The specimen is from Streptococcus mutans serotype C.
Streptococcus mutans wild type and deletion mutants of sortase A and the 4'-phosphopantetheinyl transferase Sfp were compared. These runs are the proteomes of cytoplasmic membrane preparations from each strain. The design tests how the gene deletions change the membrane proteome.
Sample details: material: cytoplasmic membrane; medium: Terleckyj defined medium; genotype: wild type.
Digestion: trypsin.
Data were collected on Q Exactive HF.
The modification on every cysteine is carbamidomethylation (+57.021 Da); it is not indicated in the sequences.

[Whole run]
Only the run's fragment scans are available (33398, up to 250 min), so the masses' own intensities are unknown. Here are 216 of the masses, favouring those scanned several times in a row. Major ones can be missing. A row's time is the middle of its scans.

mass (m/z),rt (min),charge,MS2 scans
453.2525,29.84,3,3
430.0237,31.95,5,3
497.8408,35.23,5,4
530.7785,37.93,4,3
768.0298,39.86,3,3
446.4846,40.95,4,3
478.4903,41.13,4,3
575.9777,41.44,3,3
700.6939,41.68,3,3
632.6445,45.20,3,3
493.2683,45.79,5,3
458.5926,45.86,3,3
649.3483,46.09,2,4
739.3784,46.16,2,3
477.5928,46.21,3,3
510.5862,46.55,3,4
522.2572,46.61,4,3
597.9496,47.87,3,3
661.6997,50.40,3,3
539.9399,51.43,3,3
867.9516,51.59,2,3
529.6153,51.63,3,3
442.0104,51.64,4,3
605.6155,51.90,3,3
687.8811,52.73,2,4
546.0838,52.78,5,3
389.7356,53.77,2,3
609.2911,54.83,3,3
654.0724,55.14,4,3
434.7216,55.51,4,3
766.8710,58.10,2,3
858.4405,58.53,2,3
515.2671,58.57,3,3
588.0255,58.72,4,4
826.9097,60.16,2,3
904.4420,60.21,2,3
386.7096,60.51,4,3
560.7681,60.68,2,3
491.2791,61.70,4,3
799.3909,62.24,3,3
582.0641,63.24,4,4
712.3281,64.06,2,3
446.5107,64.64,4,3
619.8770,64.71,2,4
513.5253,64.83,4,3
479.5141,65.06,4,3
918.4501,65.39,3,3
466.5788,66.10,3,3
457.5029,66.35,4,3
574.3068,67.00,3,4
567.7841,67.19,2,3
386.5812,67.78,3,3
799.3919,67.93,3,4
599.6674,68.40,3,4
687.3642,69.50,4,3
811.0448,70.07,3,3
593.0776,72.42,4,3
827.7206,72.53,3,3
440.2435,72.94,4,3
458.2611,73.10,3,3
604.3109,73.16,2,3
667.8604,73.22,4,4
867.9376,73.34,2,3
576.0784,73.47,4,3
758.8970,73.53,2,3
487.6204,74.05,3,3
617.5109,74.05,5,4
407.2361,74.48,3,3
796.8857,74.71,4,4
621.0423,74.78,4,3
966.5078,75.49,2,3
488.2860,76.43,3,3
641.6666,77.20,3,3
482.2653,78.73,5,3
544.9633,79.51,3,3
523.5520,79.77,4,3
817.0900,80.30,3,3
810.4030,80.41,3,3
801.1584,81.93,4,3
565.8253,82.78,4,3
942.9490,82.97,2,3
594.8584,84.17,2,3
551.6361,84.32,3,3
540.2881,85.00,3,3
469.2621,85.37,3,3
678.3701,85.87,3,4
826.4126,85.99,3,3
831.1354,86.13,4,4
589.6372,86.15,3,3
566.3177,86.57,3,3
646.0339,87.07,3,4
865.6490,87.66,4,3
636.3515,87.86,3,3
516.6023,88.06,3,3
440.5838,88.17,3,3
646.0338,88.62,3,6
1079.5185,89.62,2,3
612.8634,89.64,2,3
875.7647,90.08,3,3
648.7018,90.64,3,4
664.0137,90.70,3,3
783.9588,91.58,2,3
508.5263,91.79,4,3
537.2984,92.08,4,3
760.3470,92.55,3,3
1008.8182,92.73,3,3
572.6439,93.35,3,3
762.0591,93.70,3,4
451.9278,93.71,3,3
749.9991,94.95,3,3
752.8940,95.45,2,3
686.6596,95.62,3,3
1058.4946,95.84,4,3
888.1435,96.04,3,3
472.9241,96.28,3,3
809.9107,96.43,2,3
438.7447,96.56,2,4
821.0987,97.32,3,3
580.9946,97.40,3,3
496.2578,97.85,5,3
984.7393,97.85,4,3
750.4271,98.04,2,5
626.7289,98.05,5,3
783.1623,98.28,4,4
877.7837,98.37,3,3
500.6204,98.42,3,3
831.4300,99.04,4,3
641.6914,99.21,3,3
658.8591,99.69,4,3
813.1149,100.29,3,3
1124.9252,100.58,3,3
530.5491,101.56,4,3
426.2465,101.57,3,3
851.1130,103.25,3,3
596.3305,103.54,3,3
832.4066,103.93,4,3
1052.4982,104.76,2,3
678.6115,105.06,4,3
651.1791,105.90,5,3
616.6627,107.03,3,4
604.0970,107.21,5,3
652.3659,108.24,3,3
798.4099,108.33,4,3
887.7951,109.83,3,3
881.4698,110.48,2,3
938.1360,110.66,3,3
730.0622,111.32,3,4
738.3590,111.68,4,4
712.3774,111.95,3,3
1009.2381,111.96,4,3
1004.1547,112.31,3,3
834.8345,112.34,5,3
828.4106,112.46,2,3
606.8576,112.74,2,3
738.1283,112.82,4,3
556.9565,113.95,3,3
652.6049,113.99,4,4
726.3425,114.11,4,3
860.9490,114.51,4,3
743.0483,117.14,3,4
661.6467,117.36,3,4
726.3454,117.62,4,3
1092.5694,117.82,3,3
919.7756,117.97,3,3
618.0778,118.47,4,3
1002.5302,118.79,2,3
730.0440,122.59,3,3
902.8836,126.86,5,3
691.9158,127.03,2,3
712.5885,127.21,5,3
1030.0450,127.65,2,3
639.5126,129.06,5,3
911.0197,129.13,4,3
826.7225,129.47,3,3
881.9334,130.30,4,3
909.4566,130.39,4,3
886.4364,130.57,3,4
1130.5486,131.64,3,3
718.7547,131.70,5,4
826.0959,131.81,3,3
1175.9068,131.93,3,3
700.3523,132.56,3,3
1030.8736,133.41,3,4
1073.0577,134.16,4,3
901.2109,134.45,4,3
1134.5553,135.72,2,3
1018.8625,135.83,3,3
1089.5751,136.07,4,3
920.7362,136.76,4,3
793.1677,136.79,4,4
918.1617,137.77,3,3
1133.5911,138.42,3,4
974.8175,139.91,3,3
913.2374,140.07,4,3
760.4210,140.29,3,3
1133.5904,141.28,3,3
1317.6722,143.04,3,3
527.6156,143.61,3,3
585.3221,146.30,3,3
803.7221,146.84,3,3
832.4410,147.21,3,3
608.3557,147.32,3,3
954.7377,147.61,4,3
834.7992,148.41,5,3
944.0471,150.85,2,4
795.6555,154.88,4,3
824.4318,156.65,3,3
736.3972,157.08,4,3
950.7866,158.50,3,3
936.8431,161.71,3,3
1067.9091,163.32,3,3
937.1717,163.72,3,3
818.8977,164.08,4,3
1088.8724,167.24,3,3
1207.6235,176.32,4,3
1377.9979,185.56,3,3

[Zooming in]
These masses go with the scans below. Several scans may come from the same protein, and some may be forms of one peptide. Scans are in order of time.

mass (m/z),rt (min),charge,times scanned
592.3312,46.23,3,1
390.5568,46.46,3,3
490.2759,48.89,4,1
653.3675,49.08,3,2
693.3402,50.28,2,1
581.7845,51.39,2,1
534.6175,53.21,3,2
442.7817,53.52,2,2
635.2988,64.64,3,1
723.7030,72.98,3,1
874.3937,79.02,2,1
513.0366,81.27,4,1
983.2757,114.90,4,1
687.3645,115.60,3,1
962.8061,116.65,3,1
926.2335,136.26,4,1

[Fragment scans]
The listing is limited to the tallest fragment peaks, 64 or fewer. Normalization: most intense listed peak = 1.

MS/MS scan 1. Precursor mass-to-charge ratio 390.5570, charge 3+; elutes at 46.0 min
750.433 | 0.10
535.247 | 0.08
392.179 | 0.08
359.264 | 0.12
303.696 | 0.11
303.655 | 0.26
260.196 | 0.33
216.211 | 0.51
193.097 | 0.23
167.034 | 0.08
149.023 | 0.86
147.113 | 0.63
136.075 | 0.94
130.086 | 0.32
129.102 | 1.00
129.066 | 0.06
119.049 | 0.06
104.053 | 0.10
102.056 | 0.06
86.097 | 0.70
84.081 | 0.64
Explained peaks: y1 = 147.11; y2 = 260.20; y3 = 359.26; y6 = 750.43; b2 = 129.07; b5 = 535.25; y1-H2O = 129.10; y1-NH3 = 130.09; DLY internal = 392.18; Imm-K-NH3 = 84.08; Imm-L/I = 86.10; Imm-Y = 136.08
Candidate sequences:
1) AGYKDLYVLK	very strong

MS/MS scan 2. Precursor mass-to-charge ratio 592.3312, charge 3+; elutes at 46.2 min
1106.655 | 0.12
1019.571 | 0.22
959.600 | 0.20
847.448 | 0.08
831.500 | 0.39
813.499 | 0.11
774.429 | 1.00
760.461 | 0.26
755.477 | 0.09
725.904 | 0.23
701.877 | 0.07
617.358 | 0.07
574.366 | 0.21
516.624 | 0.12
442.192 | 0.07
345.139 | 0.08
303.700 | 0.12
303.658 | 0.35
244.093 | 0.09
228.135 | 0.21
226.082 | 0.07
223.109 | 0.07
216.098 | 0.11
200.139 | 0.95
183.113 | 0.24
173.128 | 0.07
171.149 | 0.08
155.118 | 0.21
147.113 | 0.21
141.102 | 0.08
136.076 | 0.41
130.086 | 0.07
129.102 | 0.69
Explained peaks: y1 = 147.11; y5 = 574.37; y7 = 760.46; y8 = 831.50; y9 = 959.60; y10 = 1106.66; y13 2+ = 725.90; y14 2+ = 774.43; y14 3+ = 516.62; b2 = 228.14; y1-H2O = 129.10; y1-NH3 = 130.09; y8-H2O = 813.50; a2 = 200.14; SEQ internal = 345.14; PSEQ internal = 442.19
Candidate sequences:
1) NLPSEQFKASVSALRK	very strong

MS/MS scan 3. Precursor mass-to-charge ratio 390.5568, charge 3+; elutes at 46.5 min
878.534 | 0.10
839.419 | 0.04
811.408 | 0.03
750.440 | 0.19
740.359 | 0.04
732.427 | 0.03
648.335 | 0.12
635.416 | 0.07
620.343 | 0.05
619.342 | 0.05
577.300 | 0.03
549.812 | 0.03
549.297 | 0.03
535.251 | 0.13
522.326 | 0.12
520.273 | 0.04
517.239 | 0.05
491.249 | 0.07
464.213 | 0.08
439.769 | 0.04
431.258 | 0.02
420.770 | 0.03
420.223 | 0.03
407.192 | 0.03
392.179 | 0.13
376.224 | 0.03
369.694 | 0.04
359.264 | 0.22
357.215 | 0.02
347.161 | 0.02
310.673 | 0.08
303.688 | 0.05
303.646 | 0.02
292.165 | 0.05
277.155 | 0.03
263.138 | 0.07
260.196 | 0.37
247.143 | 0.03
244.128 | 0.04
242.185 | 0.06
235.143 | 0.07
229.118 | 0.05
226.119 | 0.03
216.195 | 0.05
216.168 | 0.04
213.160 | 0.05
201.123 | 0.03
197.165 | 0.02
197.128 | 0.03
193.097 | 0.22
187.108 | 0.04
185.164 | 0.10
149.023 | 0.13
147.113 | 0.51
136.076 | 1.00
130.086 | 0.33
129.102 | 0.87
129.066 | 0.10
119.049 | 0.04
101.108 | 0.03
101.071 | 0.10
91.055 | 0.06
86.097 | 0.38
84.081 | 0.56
Same precursor as scan 1. The peaks in common include that scan's b2, b5, y1, y2, y3 and y6.
Explained peaks: y1 = 147.11; y2 = 260.20; y3 = 359.26; y4 = 522.33; y5 = 635.42; y6 = 750.44; y7 = 878.53; y7 2+ = 439.77; y9 2+ = 549.81; b2 = 129.07; b4 = 420.22; b5 = 535.25; b6 = 648.34; y1-H2O = 129.10; y1-NH3 = 130.09; y2-H2O = 242.19; y6-H2O = 732.43; y7-NH3 2+ = 431.26; b5-H2O = 517.24; a2 = 101.07; a6 = 620.34; VL-CO internal = 185.16; DL-CO internal = 201.12; VL internal = 213.16; DL internal = 229.12; YV-CO internal = 235.14; KD internal = 244.13; YV internal = 263.14; LY internal = 277.16; YK internal = 292.17; KDL internal = 357.22; LYV internal = 376.22; DLY internal = 392.18; YKD internal = 407.19; GYKD internal = 464.21; DLYV internal = 491.25; YKDL internal = 520.27; Imm-K-NH3 = 84.08; Imm-L/I = 86.10; Imm-K = 101.11; Imm-Y = 136.08
Candidate sequences:
1) AGYKDLYVLK	very strong

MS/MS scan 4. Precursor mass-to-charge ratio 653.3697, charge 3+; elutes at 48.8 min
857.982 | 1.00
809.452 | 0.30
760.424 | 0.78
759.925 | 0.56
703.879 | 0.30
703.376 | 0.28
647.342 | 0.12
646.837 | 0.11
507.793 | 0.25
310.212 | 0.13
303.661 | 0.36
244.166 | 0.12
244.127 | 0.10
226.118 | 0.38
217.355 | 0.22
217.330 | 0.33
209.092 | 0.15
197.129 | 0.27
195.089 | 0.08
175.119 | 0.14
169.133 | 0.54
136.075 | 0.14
Explained peaks: y1 = 175.12; y9 2+ = 507.79; y11 2+ = 646.84; y12 2+ = 703.38; y13 2+ = 759.93; y14 2+ = 809.45; y15 2+ = 857.98; b2 = 244.13; b2-H2O = 226.12; PV-CO internal = 169.13; PV internal = 197.13; PVL internal = 310.21; Imm-Y = 136.08; y11 2+ isotope = 647.34; y12 2+ isotope = 703.88; y13 2+ isotope = 760.42
Candidate sequences:
1) DKPVLLYDNTRGQLVAR	strong

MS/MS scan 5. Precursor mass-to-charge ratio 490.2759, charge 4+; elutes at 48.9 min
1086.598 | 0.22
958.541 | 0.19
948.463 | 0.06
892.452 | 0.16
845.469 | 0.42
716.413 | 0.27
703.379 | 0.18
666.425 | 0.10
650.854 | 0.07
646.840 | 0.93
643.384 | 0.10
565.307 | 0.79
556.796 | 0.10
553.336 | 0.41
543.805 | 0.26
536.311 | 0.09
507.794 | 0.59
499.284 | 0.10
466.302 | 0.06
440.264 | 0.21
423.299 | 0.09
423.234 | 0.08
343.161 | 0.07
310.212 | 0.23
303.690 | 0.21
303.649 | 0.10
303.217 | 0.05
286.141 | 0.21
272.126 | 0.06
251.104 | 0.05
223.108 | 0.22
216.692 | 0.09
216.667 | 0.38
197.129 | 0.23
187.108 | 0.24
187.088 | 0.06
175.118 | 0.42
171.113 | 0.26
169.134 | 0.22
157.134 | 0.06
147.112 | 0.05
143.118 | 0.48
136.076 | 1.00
Same neutral mass as scan 4, in a different charge state and at about the same time. Recurring here: scan 4's y1, y9 2+, y11 2+ and y12 2+.
Explained peaks: y1 = 175.12; y6 = 643.38; y9 2+ = 507.79; y10 2+ = 565.31; y11 2+ = 646.84; y12 2+ = 703.38; b5 = 553.34; b6 = 666.43; y9-NH3 2+ = 499.28; y10-NH3 2+ = 556.80; b5-NH3 = 536.31; VA-CO internal = 143.12; PV-CO internal = 169.13; VA internal = 171.11; PV internal = 197.13; PVL internal = 310.21; PVLL internal = 423.30; Imm-Y = 136.08
Candidate sequences:
1) DKPVLLYDNTRGQLVAR	strong

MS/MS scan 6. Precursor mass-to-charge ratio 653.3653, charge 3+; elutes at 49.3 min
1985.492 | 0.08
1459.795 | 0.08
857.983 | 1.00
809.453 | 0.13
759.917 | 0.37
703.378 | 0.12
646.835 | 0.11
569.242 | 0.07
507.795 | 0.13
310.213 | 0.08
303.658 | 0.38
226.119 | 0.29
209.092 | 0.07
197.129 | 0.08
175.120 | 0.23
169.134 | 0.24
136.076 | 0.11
Same neutral mass as scan 5, at another charge and at about the same time. Shared peaks include scan 5's y1, y9 2+, y11 2+ and y12 2+.
Explained peaks: y1 = 175.12; y9 2+ = 507.80; y11 2+ = 646.84; y12 2+ = 703.38; y13 2+ = 759.92; y14 2+ = 809.45; y15 2+ = 857.98; b2-H2O = 226.12; PV-CO internal = 169.13; PV internal = 197.13; PVL internal = 310.21; Imm-Y = 136.08
Candidate sequences:
1) DKPVLLYDNTRGQLVAR	strong

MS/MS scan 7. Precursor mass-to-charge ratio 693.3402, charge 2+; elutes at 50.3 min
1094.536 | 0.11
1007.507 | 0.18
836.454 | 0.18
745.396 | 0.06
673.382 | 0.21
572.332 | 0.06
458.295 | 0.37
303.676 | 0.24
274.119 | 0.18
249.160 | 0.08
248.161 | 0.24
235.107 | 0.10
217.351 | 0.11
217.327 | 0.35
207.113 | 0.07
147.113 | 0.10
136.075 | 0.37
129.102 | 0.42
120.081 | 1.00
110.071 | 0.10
Explained peaks: y1 = 147.11; y2 = 248.16; y4 = 458.30; y5 = 572.33; y6 = 673.38; y7 = 836.45; y9 = 1007.51; y10 = 1094.54; y1-H2O = 129.10; b3-H2O = 274.12; SF-CO internal = 207.11; SF internal = 235.11; Imm-F = 120.08; Imm-Y = 136.08
Candidate sequences:
1) GSFSGNYTNPLTK	very strong

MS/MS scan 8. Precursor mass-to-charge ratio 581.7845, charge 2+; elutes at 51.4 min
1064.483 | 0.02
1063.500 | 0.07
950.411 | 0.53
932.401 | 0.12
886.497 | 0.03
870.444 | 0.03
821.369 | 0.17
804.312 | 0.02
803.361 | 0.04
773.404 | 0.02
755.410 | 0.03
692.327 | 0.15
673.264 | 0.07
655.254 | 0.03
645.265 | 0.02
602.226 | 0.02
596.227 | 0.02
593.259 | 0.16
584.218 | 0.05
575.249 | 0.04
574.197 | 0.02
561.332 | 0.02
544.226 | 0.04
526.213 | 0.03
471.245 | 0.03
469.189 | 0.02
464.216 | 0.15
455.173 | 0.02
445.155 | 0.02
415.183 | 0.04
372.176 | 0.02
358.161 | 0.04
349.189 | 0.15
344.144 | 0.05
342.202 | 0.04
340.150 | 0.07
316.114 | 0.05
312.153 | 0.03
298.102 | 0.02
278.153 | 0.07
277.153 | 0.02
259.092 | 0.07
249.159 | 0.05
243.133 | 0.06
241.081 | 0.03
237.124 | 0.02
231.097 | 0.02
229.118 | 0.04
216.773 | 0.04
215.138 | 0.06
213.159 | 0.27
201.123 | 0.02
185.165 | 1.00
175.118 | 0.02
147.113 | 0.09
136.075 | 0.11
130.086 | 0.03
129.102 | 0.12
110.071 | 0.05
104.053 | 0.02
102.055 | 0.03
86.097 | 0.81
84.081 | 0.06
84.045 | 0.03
Explained peaks: y1 = 147.11; y2 = 278.15; y3 = 349.19; y4 = 464.22; y5 = 593.26; y6 = 692.33; y7 = 821.37; y8 = 950.41; y9 = 1063.50; b2 = 213.16; b3 = 342.20; b4 = 471.25; y1-H2O = 129.10; y1-NH3 = 130.09; y5-H2O = 575.25; y7-H2O = 803.36; y8-H2O = 932.40; a2 = 185.17; EV-CO internal = 201.12; IE-CO internal = 215.14; EV internal = 229.12; EE-CO internal = 231.10; EE-H2O internal = 241.08; IE internal = 243.13; EE internal = 259.09; EDA-H2O internal = 298.10; EDA internal = 316.11; EEV-H2O internal = 340.15; VED internal = 344.14; EEV internal = 358.16; IEE internal = 372.18; VEDA internal = 415.18; Imm-E-H2O = 84.05; Imm-K-NH3 = 84.08; Imm-L/I = 86.10; Imm-E = 102.06; Imm-M = 104.05
Candidate sequences:
1) VIEEVEDAMK	very strong

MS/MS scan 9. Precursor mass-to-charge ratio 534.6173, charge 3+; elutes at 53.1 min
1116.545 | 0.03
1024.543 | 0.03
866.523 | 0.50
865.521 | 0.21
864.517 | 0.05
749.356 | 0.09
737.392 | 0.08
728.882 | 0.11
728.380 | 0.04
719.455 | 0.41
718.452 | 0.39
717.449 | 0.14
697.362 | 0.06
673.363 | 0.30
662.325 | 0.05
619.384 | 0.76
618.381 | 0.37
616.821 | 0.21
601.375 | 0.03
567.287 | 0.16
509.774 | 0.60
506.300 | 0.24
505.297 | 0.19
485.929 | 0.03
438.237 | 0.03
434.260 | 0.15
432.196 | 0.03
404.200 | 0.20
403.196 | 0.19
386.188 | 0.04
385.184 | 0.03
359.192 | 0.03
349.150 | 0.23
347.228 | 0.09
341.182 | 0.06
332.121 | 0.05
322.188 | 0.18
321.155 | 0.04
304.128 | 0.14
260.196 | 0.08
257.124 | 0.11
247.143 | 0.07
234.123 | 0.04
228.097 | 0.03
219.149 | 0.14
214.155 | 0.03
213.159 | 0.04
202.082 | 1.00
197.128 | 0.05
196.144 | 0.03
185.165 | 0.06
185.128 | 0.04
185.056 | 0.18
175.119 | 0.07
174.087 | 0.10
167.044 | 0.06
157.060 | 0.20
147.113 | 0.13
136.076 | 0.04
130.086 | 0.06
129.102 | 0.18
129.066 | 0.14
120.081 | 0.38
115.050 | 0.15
Explained peaks: y1 = 175.12; y2 = 322.19; y5 = 662.33; y6 = 749.36; y8 2+ = 509.77; y9 2+ = 567.29; y10 2+ = 616.82; y11 2+ = 673.36; y12 2+ = 737.39; b2 = 129.07; b3 = 257.12; y9-NH3 = 1116.55; y12-H2O 2+ = 728.38; y12-NH3 2+ = 728.88; Imm-F = 120.08
Candidate sequences:
1) GAQIVDLRSPNEFR	very strong
Likely interfering peptide: SNFVLASSLK (2+, m/z 533.30): y1 = 147.11; b2 = 202.08; y2 = 260.20; y3 = 347.23; b3 = 349.15; y4 = 434.26; y5 = 505.30; y6 = 618.38; y7 = 717.45; y8 = 864.52

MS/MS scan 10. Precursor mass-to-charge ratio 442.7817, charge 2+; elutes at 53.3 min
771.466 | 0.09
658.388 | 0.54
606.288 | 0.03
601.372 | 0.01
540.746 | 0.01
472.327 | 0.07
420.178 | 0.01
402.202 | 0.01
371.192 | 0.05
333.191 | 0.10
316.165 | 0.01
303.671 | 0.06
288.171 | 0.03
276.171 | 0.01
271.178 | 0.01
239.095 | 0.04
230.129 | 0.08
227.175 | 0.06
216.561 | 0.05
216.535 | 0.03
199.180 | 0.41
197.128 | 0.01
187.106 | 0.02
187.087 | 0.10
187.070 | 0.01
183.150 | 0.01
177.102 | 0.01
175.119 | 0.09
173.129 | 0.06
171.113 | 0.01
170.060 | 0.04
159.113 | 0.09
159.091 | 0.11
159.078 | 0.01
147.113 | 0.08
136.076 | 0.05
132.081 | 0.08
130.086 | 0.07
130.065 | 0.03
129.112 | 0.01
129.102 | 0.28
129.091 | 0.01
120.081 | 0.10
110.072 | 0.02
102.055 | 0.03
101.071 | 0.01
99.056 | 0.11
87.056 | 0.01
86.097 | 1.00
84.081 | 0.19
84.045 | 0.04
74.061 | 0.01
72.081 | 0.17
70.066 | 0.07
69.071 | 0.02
Explained peaks: y1 = 175.12; y4 = 472.33; y5 = 601.37; y6 = 658.39; y7 = 771.47; b2 = 227.18; y2-NH3 = 271.18; a2 = 199.18; GE-CO internal = 159.08; IG internal = 171.11; GE internal = 187.07; IGEA internal = 371.19; Imm-E-H2O = 84.05; Imm-L/I = 86.10; Imm-E = 102.06; Imm-R = 129.11
Candidate sequences:
1) IIGEALIR	weak
2) LIGEAIIR	weak
I/L variants: identical fragment masses.

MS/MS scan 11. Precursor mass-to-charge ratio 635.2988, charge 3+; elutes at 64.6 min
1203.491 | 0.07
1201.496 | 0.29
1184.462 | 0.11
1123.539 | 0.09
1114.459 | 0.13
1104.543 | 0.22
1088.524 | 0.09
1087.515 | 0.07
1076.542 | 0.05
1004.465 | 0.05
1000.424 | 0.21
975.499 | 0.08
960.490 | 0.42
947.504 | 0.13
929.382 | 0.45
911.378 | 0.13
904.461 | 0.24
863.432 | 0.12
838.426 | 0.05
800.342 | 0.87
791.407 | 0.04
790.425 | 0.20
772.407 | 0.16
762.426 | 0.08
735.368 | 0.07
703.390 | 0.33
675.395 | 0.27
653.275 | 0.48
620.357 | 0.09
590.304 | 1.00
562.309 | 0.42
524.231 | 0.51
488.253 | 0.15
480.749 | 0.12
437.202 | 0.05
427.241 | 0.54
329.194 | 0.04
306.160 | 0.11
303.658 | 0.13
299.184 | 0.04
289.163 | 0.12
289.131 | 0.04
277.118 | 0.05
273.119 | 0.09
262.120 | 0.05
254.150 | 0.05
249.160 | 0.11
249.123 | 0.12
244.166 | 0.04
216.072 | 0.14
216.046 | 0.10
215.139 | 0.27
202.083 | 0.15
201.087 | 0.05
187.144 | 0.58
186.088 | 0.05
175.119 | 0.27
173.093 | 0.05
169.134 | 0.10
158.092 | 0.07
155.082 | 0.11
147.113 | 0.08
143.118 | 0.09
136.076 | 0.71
Explained peaks: y1 = 175.12; y2 = 306.16; y3 = 437.20; y4 = 524.23; y5 = 653.28; y6 = 800.34; y7 = 929.38; y8 = 1000.42; y9 = 1114.46; y10 = 1201.50; b3 = 299.18; b4 = 427.24; b5 = 590.30; b6 = 703.39; b7 = 790.43; b8 = 904.46; b9 = 975.50; b9 2+ = 488.25; b10 = 1104.54; y1-NH3 = 158.09; y2-NH3 = 289.13; y7-H2O = 911.38; y10-NH3 = 1184.46; b7-H2O = 772.41; b10-NH3 = 1087.52; a5 = 562.31; a6 = 675.40; a7 = 762.43; a9 = 947.50; a10 = 1076.54; AE-CO internal = 173.09; NA internal = 186.09; AE internal = 201.09; SN internal = 202.08; EF-CO internal = 249.12; SNA internal = 273.12; EF internal = 277.12; Imm-Y = 136.08; b10-NH3 isotope = 1088.52
Candidate sequences:
1) RAAQYISNAEFESMMR	very strong

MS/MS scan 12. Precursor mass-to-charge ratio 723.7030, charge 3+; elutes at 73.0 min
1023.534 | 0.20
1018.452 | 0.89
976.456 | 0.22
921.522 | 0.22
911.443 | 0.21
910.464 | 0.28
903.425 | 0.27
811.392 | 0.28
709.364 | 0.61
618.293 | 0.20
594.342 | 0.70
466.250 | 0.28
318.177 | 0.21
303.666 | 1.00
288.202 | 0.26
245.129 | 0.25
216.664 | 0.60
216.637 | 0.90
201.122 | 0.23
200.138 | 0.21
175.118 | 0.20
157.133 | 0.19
Explained peaks: y3 = 318.18; y5 = 618.29; y8 = 903.43; y9 = 1018.45; b7 = 811.39; b8 = 910.46; b9 = 1023.53
Candidate sequences:
1) AGYKDLYVLKN(deam)GLDNWNGK	strong

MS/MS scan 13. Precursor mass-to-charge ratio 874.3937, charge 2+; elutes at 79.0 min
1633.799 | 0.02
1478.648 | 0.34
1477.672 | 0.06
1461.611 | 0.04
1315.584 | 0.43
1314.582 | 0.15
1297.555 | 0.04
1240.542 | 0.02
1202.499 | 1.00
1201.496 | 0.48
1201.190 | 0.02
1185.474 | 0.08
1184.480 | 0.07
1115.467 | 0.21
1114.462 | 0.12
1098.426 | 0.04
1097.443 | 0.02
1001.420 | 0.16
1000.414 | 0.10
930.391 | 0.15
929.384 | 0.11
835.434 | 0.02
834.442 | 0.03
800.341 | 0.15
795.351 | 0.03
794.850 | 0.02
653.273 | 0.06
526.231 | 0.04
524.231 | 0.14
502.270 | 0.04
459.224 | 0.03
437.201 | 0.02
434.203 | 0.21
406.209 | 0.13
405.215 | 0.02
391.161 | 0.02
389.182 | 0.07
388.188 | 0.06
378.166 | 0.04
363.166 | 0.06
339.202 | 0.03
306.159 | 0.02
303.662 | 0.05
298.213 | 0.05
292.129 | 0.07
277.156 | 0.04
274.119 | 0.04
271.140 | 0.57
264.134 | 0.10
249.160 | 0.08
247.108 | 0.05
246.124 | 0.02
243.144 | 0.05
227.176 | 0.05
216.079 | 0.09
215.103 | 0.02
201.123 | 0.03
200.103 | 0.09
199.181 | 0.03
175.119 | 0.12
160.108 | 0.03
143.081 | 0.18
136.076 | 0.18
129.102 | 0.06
Relative to scan 11, this peptide measures about 156.10 Da lighter. Recurring here: scan 11's y3, y4, y5, y6, y7, y8, y9 and y10. Shifted by that mass: that scan's b3 to 143.08 (b2 here), b4 to 271.14 (b3 here), b5 to 434.20 (b4 here).
Explained peaks: y1 = 175.12; y2 = 306.16; y3 = 437.20; y4 = 524.23; y5 = 653.27; y6 = 800.34; y7 = 929.38; y8 = 1000.41; y9 = 1114.46; y10 = 1201.50; y11 = 1314.58; b2 = 143.08; b3 = 271.14; b4 = 434.20; y9-NH3 = 1097.44; y10-NH3 = 1184.48; y11-NH3 = 1297.56; a3 = 243.14; a4 = 406.21; AQ internal = 200.10; IS internal = 201.12; YI-CO internal = 249.16; QY-CO internal = 264.13; YI internal = 277.16; QY internal = 292.13; AQY internal = 363.17; QYI internal = 405.22; Imm-Y = 136.08; y10-NH3 isotope = 1185.47
Candidate sequences:
1) AAQYISNAEFESMMR	very strong

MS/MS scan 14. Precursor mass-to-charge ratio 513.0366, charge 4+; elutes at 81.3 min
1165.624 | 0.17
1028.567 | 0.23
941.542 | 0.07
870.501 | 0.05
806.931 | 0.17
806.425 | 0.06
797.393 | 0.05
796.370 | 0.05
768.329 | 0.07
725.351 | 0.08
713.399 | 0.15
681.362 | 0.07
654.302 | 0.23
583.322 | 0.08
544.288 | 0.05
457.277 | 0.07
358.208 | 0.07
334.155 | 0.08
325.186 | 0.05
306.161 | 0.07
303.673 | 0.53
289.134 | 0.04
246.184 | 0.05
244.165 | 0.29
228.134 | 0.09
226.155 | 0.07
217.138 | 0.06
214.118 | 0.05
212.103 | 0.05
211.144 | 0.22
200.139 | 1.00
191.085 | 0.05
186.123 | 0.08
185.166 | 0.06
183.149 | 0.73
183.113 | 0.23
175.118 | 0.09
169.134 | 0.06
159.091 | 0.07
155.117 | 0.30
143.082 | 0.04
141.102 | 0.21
Explained peaks: y2 = 244.17; y3 = 358.21; y4 = 457.28; y8 = 870.50; y9 = 941.54; y10 = 1028.57; y11 = 1165.62; y11 2+ = 583.32; y13 2+ = 713.40; y14 2+ = 806.43; b2 = 228.13; b3 = 325.19; y2-H2O = 226.16; a2 = 200.14; PIWF internal = 544.29; Imm-W = 159.09
Candidate sequences:
1) NIPIWFIHSAADKVVNPK	very strong

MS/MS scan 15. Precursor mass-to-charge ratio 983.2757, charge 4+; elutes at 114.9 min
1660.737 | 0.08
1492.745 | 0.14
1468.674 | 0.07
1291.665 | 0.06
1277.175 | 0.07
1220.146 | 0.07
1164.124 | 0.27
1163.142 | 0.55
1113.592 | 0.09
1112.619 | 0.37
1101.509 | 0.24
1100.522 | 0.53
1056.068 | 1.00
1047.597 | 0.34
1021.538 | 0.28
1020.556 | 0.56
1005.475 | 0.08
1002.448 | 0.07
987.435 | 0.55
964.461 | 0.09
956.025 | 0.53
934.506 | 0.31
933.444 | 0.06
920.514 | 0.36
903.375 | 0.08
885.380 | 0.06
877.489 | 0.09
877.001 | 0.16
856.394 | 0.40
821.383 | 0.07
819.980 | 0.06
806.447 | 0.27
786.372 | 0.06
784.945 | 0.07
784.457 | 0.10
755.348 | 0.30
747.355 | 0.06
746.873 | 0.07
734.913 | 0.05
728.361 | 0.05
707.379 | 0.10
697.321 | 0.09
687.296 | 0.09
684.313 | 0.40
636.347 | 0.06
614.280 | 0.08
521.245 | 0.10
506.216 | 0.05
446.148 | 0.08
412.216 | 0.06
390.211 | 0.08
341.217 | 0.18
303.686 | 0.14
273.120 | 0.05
Explained peaks: y13 2+ = 734.91; y14 2+ = 784.46; y15 2+ = 819.98; y16 2+ = 877.00; y17 2+ = 920.51; y18 2+ = 956.03; y19 2+ = 1020.56; y20 2+ = 1056.07; y21 2+ = 1112.62; y22 2+ = 1163.14; y24 2+ = 1277.18; b6 = 636.35; b7 = 707.38; b8 = 806.45; b10 = 934.51; b11 = 1047.60; b15 = 1492.75; b15 2+ = 746.87; y9-NH3 = 1021.54; ASN internal = 273.12; VGAI internal = 341.22
Candidate sequences:
1) VNVVHSAVGAINESDITLAEASNAVIIGFNVRPTPQAR	strong
Likely interfering peptide: TATYSYYAVPVAGSSDTLLMTAYMTNR (3+, m/z 983.13): y3 = 390.21; y5 = 684.31; b6 = 687.30; y6 = 755.35; y7 = 856.39; y8 = 987.44; y9 = 1100.52

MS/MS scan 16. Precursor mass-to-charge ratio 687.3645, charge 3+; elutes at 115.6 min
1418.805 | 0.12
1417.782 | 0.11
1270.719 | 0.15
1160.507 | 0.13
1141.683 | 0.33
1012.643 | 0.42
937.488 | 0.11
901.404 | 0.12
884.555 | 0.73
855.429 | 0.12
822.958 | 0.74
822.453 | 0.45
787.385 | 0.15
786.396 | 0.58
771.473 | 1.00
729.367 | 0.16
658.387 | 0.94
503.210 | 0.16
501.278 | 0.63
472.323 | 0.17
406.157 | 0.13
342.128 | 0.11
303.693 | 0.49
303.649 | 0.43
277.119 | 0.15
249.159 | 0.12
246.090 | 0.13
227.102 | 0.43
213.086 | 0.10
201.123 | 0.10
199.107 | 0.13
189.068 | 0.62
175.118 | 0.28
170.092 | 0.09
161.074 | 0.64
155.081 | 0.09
Explained peaks: y1 = 175.12; y4 = 472.32; y6 = 658.39; y7 = 771.47; y8 = 884.56; y9 = 1012.64; y10 = 1141.68; y11 = 1270.72; y12 = 1417.78; y14 2+ = 822.45; b2 = 189.07; a2 = 161.07; PE-CO internal = 199.11; DP internal = 213.09; PE internal = 227.10; DPE internal = 342.13; EFE internal = 406.16; PEFE internal = 503.21; y14 2+ isotope = 822.96
Candidate sequences:
1) GMLDPEFEEKIIGEALIR	very strong

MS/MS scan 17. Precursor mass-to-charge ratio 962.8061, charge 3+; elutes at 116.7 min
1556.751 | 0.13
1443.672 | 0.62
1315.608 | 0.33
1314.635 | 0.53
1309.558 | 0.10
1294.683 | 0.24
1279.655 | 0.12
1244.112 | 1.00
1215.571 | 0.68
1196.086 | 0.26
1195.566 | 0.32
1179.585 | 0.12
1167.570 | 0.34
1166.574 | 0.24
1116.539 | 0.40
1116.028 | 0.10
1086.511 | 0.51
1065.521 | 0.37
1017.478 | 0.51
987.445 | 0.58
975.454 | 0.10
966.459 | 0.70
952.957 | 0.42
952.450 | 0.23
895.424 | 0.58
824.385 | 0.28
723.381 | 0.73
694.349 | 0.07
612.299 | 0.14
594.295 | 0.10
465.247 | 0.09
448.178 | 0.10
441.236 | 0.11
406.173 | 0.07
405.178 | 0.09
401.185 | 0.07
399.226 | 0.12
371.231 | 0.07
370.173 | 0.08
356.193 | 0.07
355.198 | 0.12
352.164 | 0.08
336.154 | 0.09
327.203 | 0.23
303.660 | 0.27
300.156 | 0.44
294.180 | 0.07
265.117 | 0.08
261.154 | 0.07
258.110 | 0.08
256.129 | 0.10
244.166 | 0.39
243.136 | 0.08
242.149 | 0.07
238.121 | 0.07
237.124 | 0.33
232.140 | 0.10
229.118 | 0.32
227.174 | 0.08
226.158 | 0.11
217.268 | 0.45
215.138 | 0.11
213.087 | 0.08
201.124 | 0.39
Explained peaks: none made
Candidate sequences: unidentified

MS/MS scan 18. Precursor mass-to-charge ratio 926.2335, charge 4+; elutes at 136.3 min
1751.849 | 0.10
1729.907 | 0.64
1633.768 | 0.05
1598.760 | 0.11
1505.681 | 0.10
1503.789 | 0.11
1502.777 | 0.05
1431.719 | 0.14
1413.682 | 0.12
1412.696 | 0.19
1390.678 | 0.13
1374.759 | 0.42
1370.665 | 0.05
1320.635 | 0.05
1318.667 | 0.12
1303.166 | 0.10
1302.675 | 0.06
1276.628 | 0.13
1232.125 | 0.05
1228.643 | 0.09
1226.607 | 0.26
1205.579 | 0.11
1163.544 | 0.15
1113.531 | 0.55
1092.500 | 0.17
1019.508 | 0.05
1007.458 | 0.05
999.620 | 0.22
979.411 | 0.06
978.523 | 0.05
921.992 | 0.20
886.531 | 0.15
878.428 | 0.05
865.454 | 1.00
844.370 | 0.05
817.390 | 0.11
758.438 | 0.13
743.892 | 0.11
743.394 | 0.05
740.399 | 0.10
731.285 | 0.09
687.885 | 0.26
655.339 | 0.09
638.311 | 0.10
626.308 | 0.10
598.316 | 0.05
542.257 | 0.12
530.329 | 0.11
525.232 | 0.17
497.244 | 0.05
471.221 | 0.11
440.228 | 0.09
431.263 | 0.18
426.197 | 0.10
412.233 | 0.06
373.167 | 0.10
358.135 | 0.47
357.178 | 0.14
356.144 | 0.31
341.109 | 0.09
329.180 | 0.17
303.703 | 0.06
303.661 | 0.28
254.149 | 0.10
Explained peaks: none made
Candidate sequences: unassigned

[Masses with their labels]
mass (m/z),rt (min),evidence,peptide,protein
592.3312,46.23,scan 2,NLPSEQFKASVSALRK,Rhodanese-like domain-containing protein (A0AAX1JZH3)
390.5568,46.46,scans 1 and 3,AGYKDLYVLK,Rhodanese-like domain-containing protein (A0AAX1JZH3)
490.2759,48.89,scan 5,DKPVLLYDNTRGQLVAR,Rhodanese-like domain-containing protein (A0AAX1JZH3)
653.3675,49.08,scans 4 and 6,DKPVLLYDNTRGQLVAR,Rhodanese-like domain-containing protein (A0AAX1JZH3)
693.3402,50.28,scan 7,GSFSGNYTNPLTK,bglB
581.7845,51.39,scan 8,VIEEVEDAMK,infB
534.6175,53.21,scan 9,GAQIVDLRSPNEFR,Rhodanese-like domain-containing protein (A0AAX1JZH3)
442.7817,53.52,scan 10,IIGEALIR (I or L uncertain),infB (or a close relative)
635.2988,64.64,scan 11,RAAQYISNAEFESMMR,Rhodanese-like domain-containing protein (A0AAX1JZH3)
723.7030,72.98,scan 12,AGYKDLYVLKN(deam)GLDNWNGK,Rhodanese-like domain-containing protein (A0AAX1JZH3)
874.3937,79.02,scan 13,AAQYISNAEFESMMR,Rhodanese-like domain-containing protein (A0AAX1JZH3)
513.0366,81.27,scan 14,NIPIWFIHSAADKVVNPK,bglB
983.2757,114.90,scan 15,VNVVHSAVGAINESDITLAEASNAVIIGFNVRPTPQAR,infB
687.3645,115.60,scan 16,GMLDPEFEEKIIGEALIR,infB
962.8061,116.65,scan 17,not assigned,-
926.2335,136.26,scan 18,not assigned,-

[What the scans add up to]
- Scans 1, 2, 3, 4, 5, 6, 9, 11, 12 and 13: 7 peptides of Rhodanese-like domain-containing protein (IGS65_005215, A0AAX1JZH3). These scans cover residues 28-57, 66-98 and 106-124 of its 129 residues.
- Scans 7 and 14: 2 peptides of BglB (bglB, Q9KJ79). These scans cover residues 177-189 and 386-403 of its 503 residues.
- Scans 8, 10, 15 and 16: 4 peptides of Translation initiation factor IF-2 (infB, Q8DVP9). These scans cover residues 747-784 and 803-830 of its 916 residues. 1 of the peptides could also come from a close relative.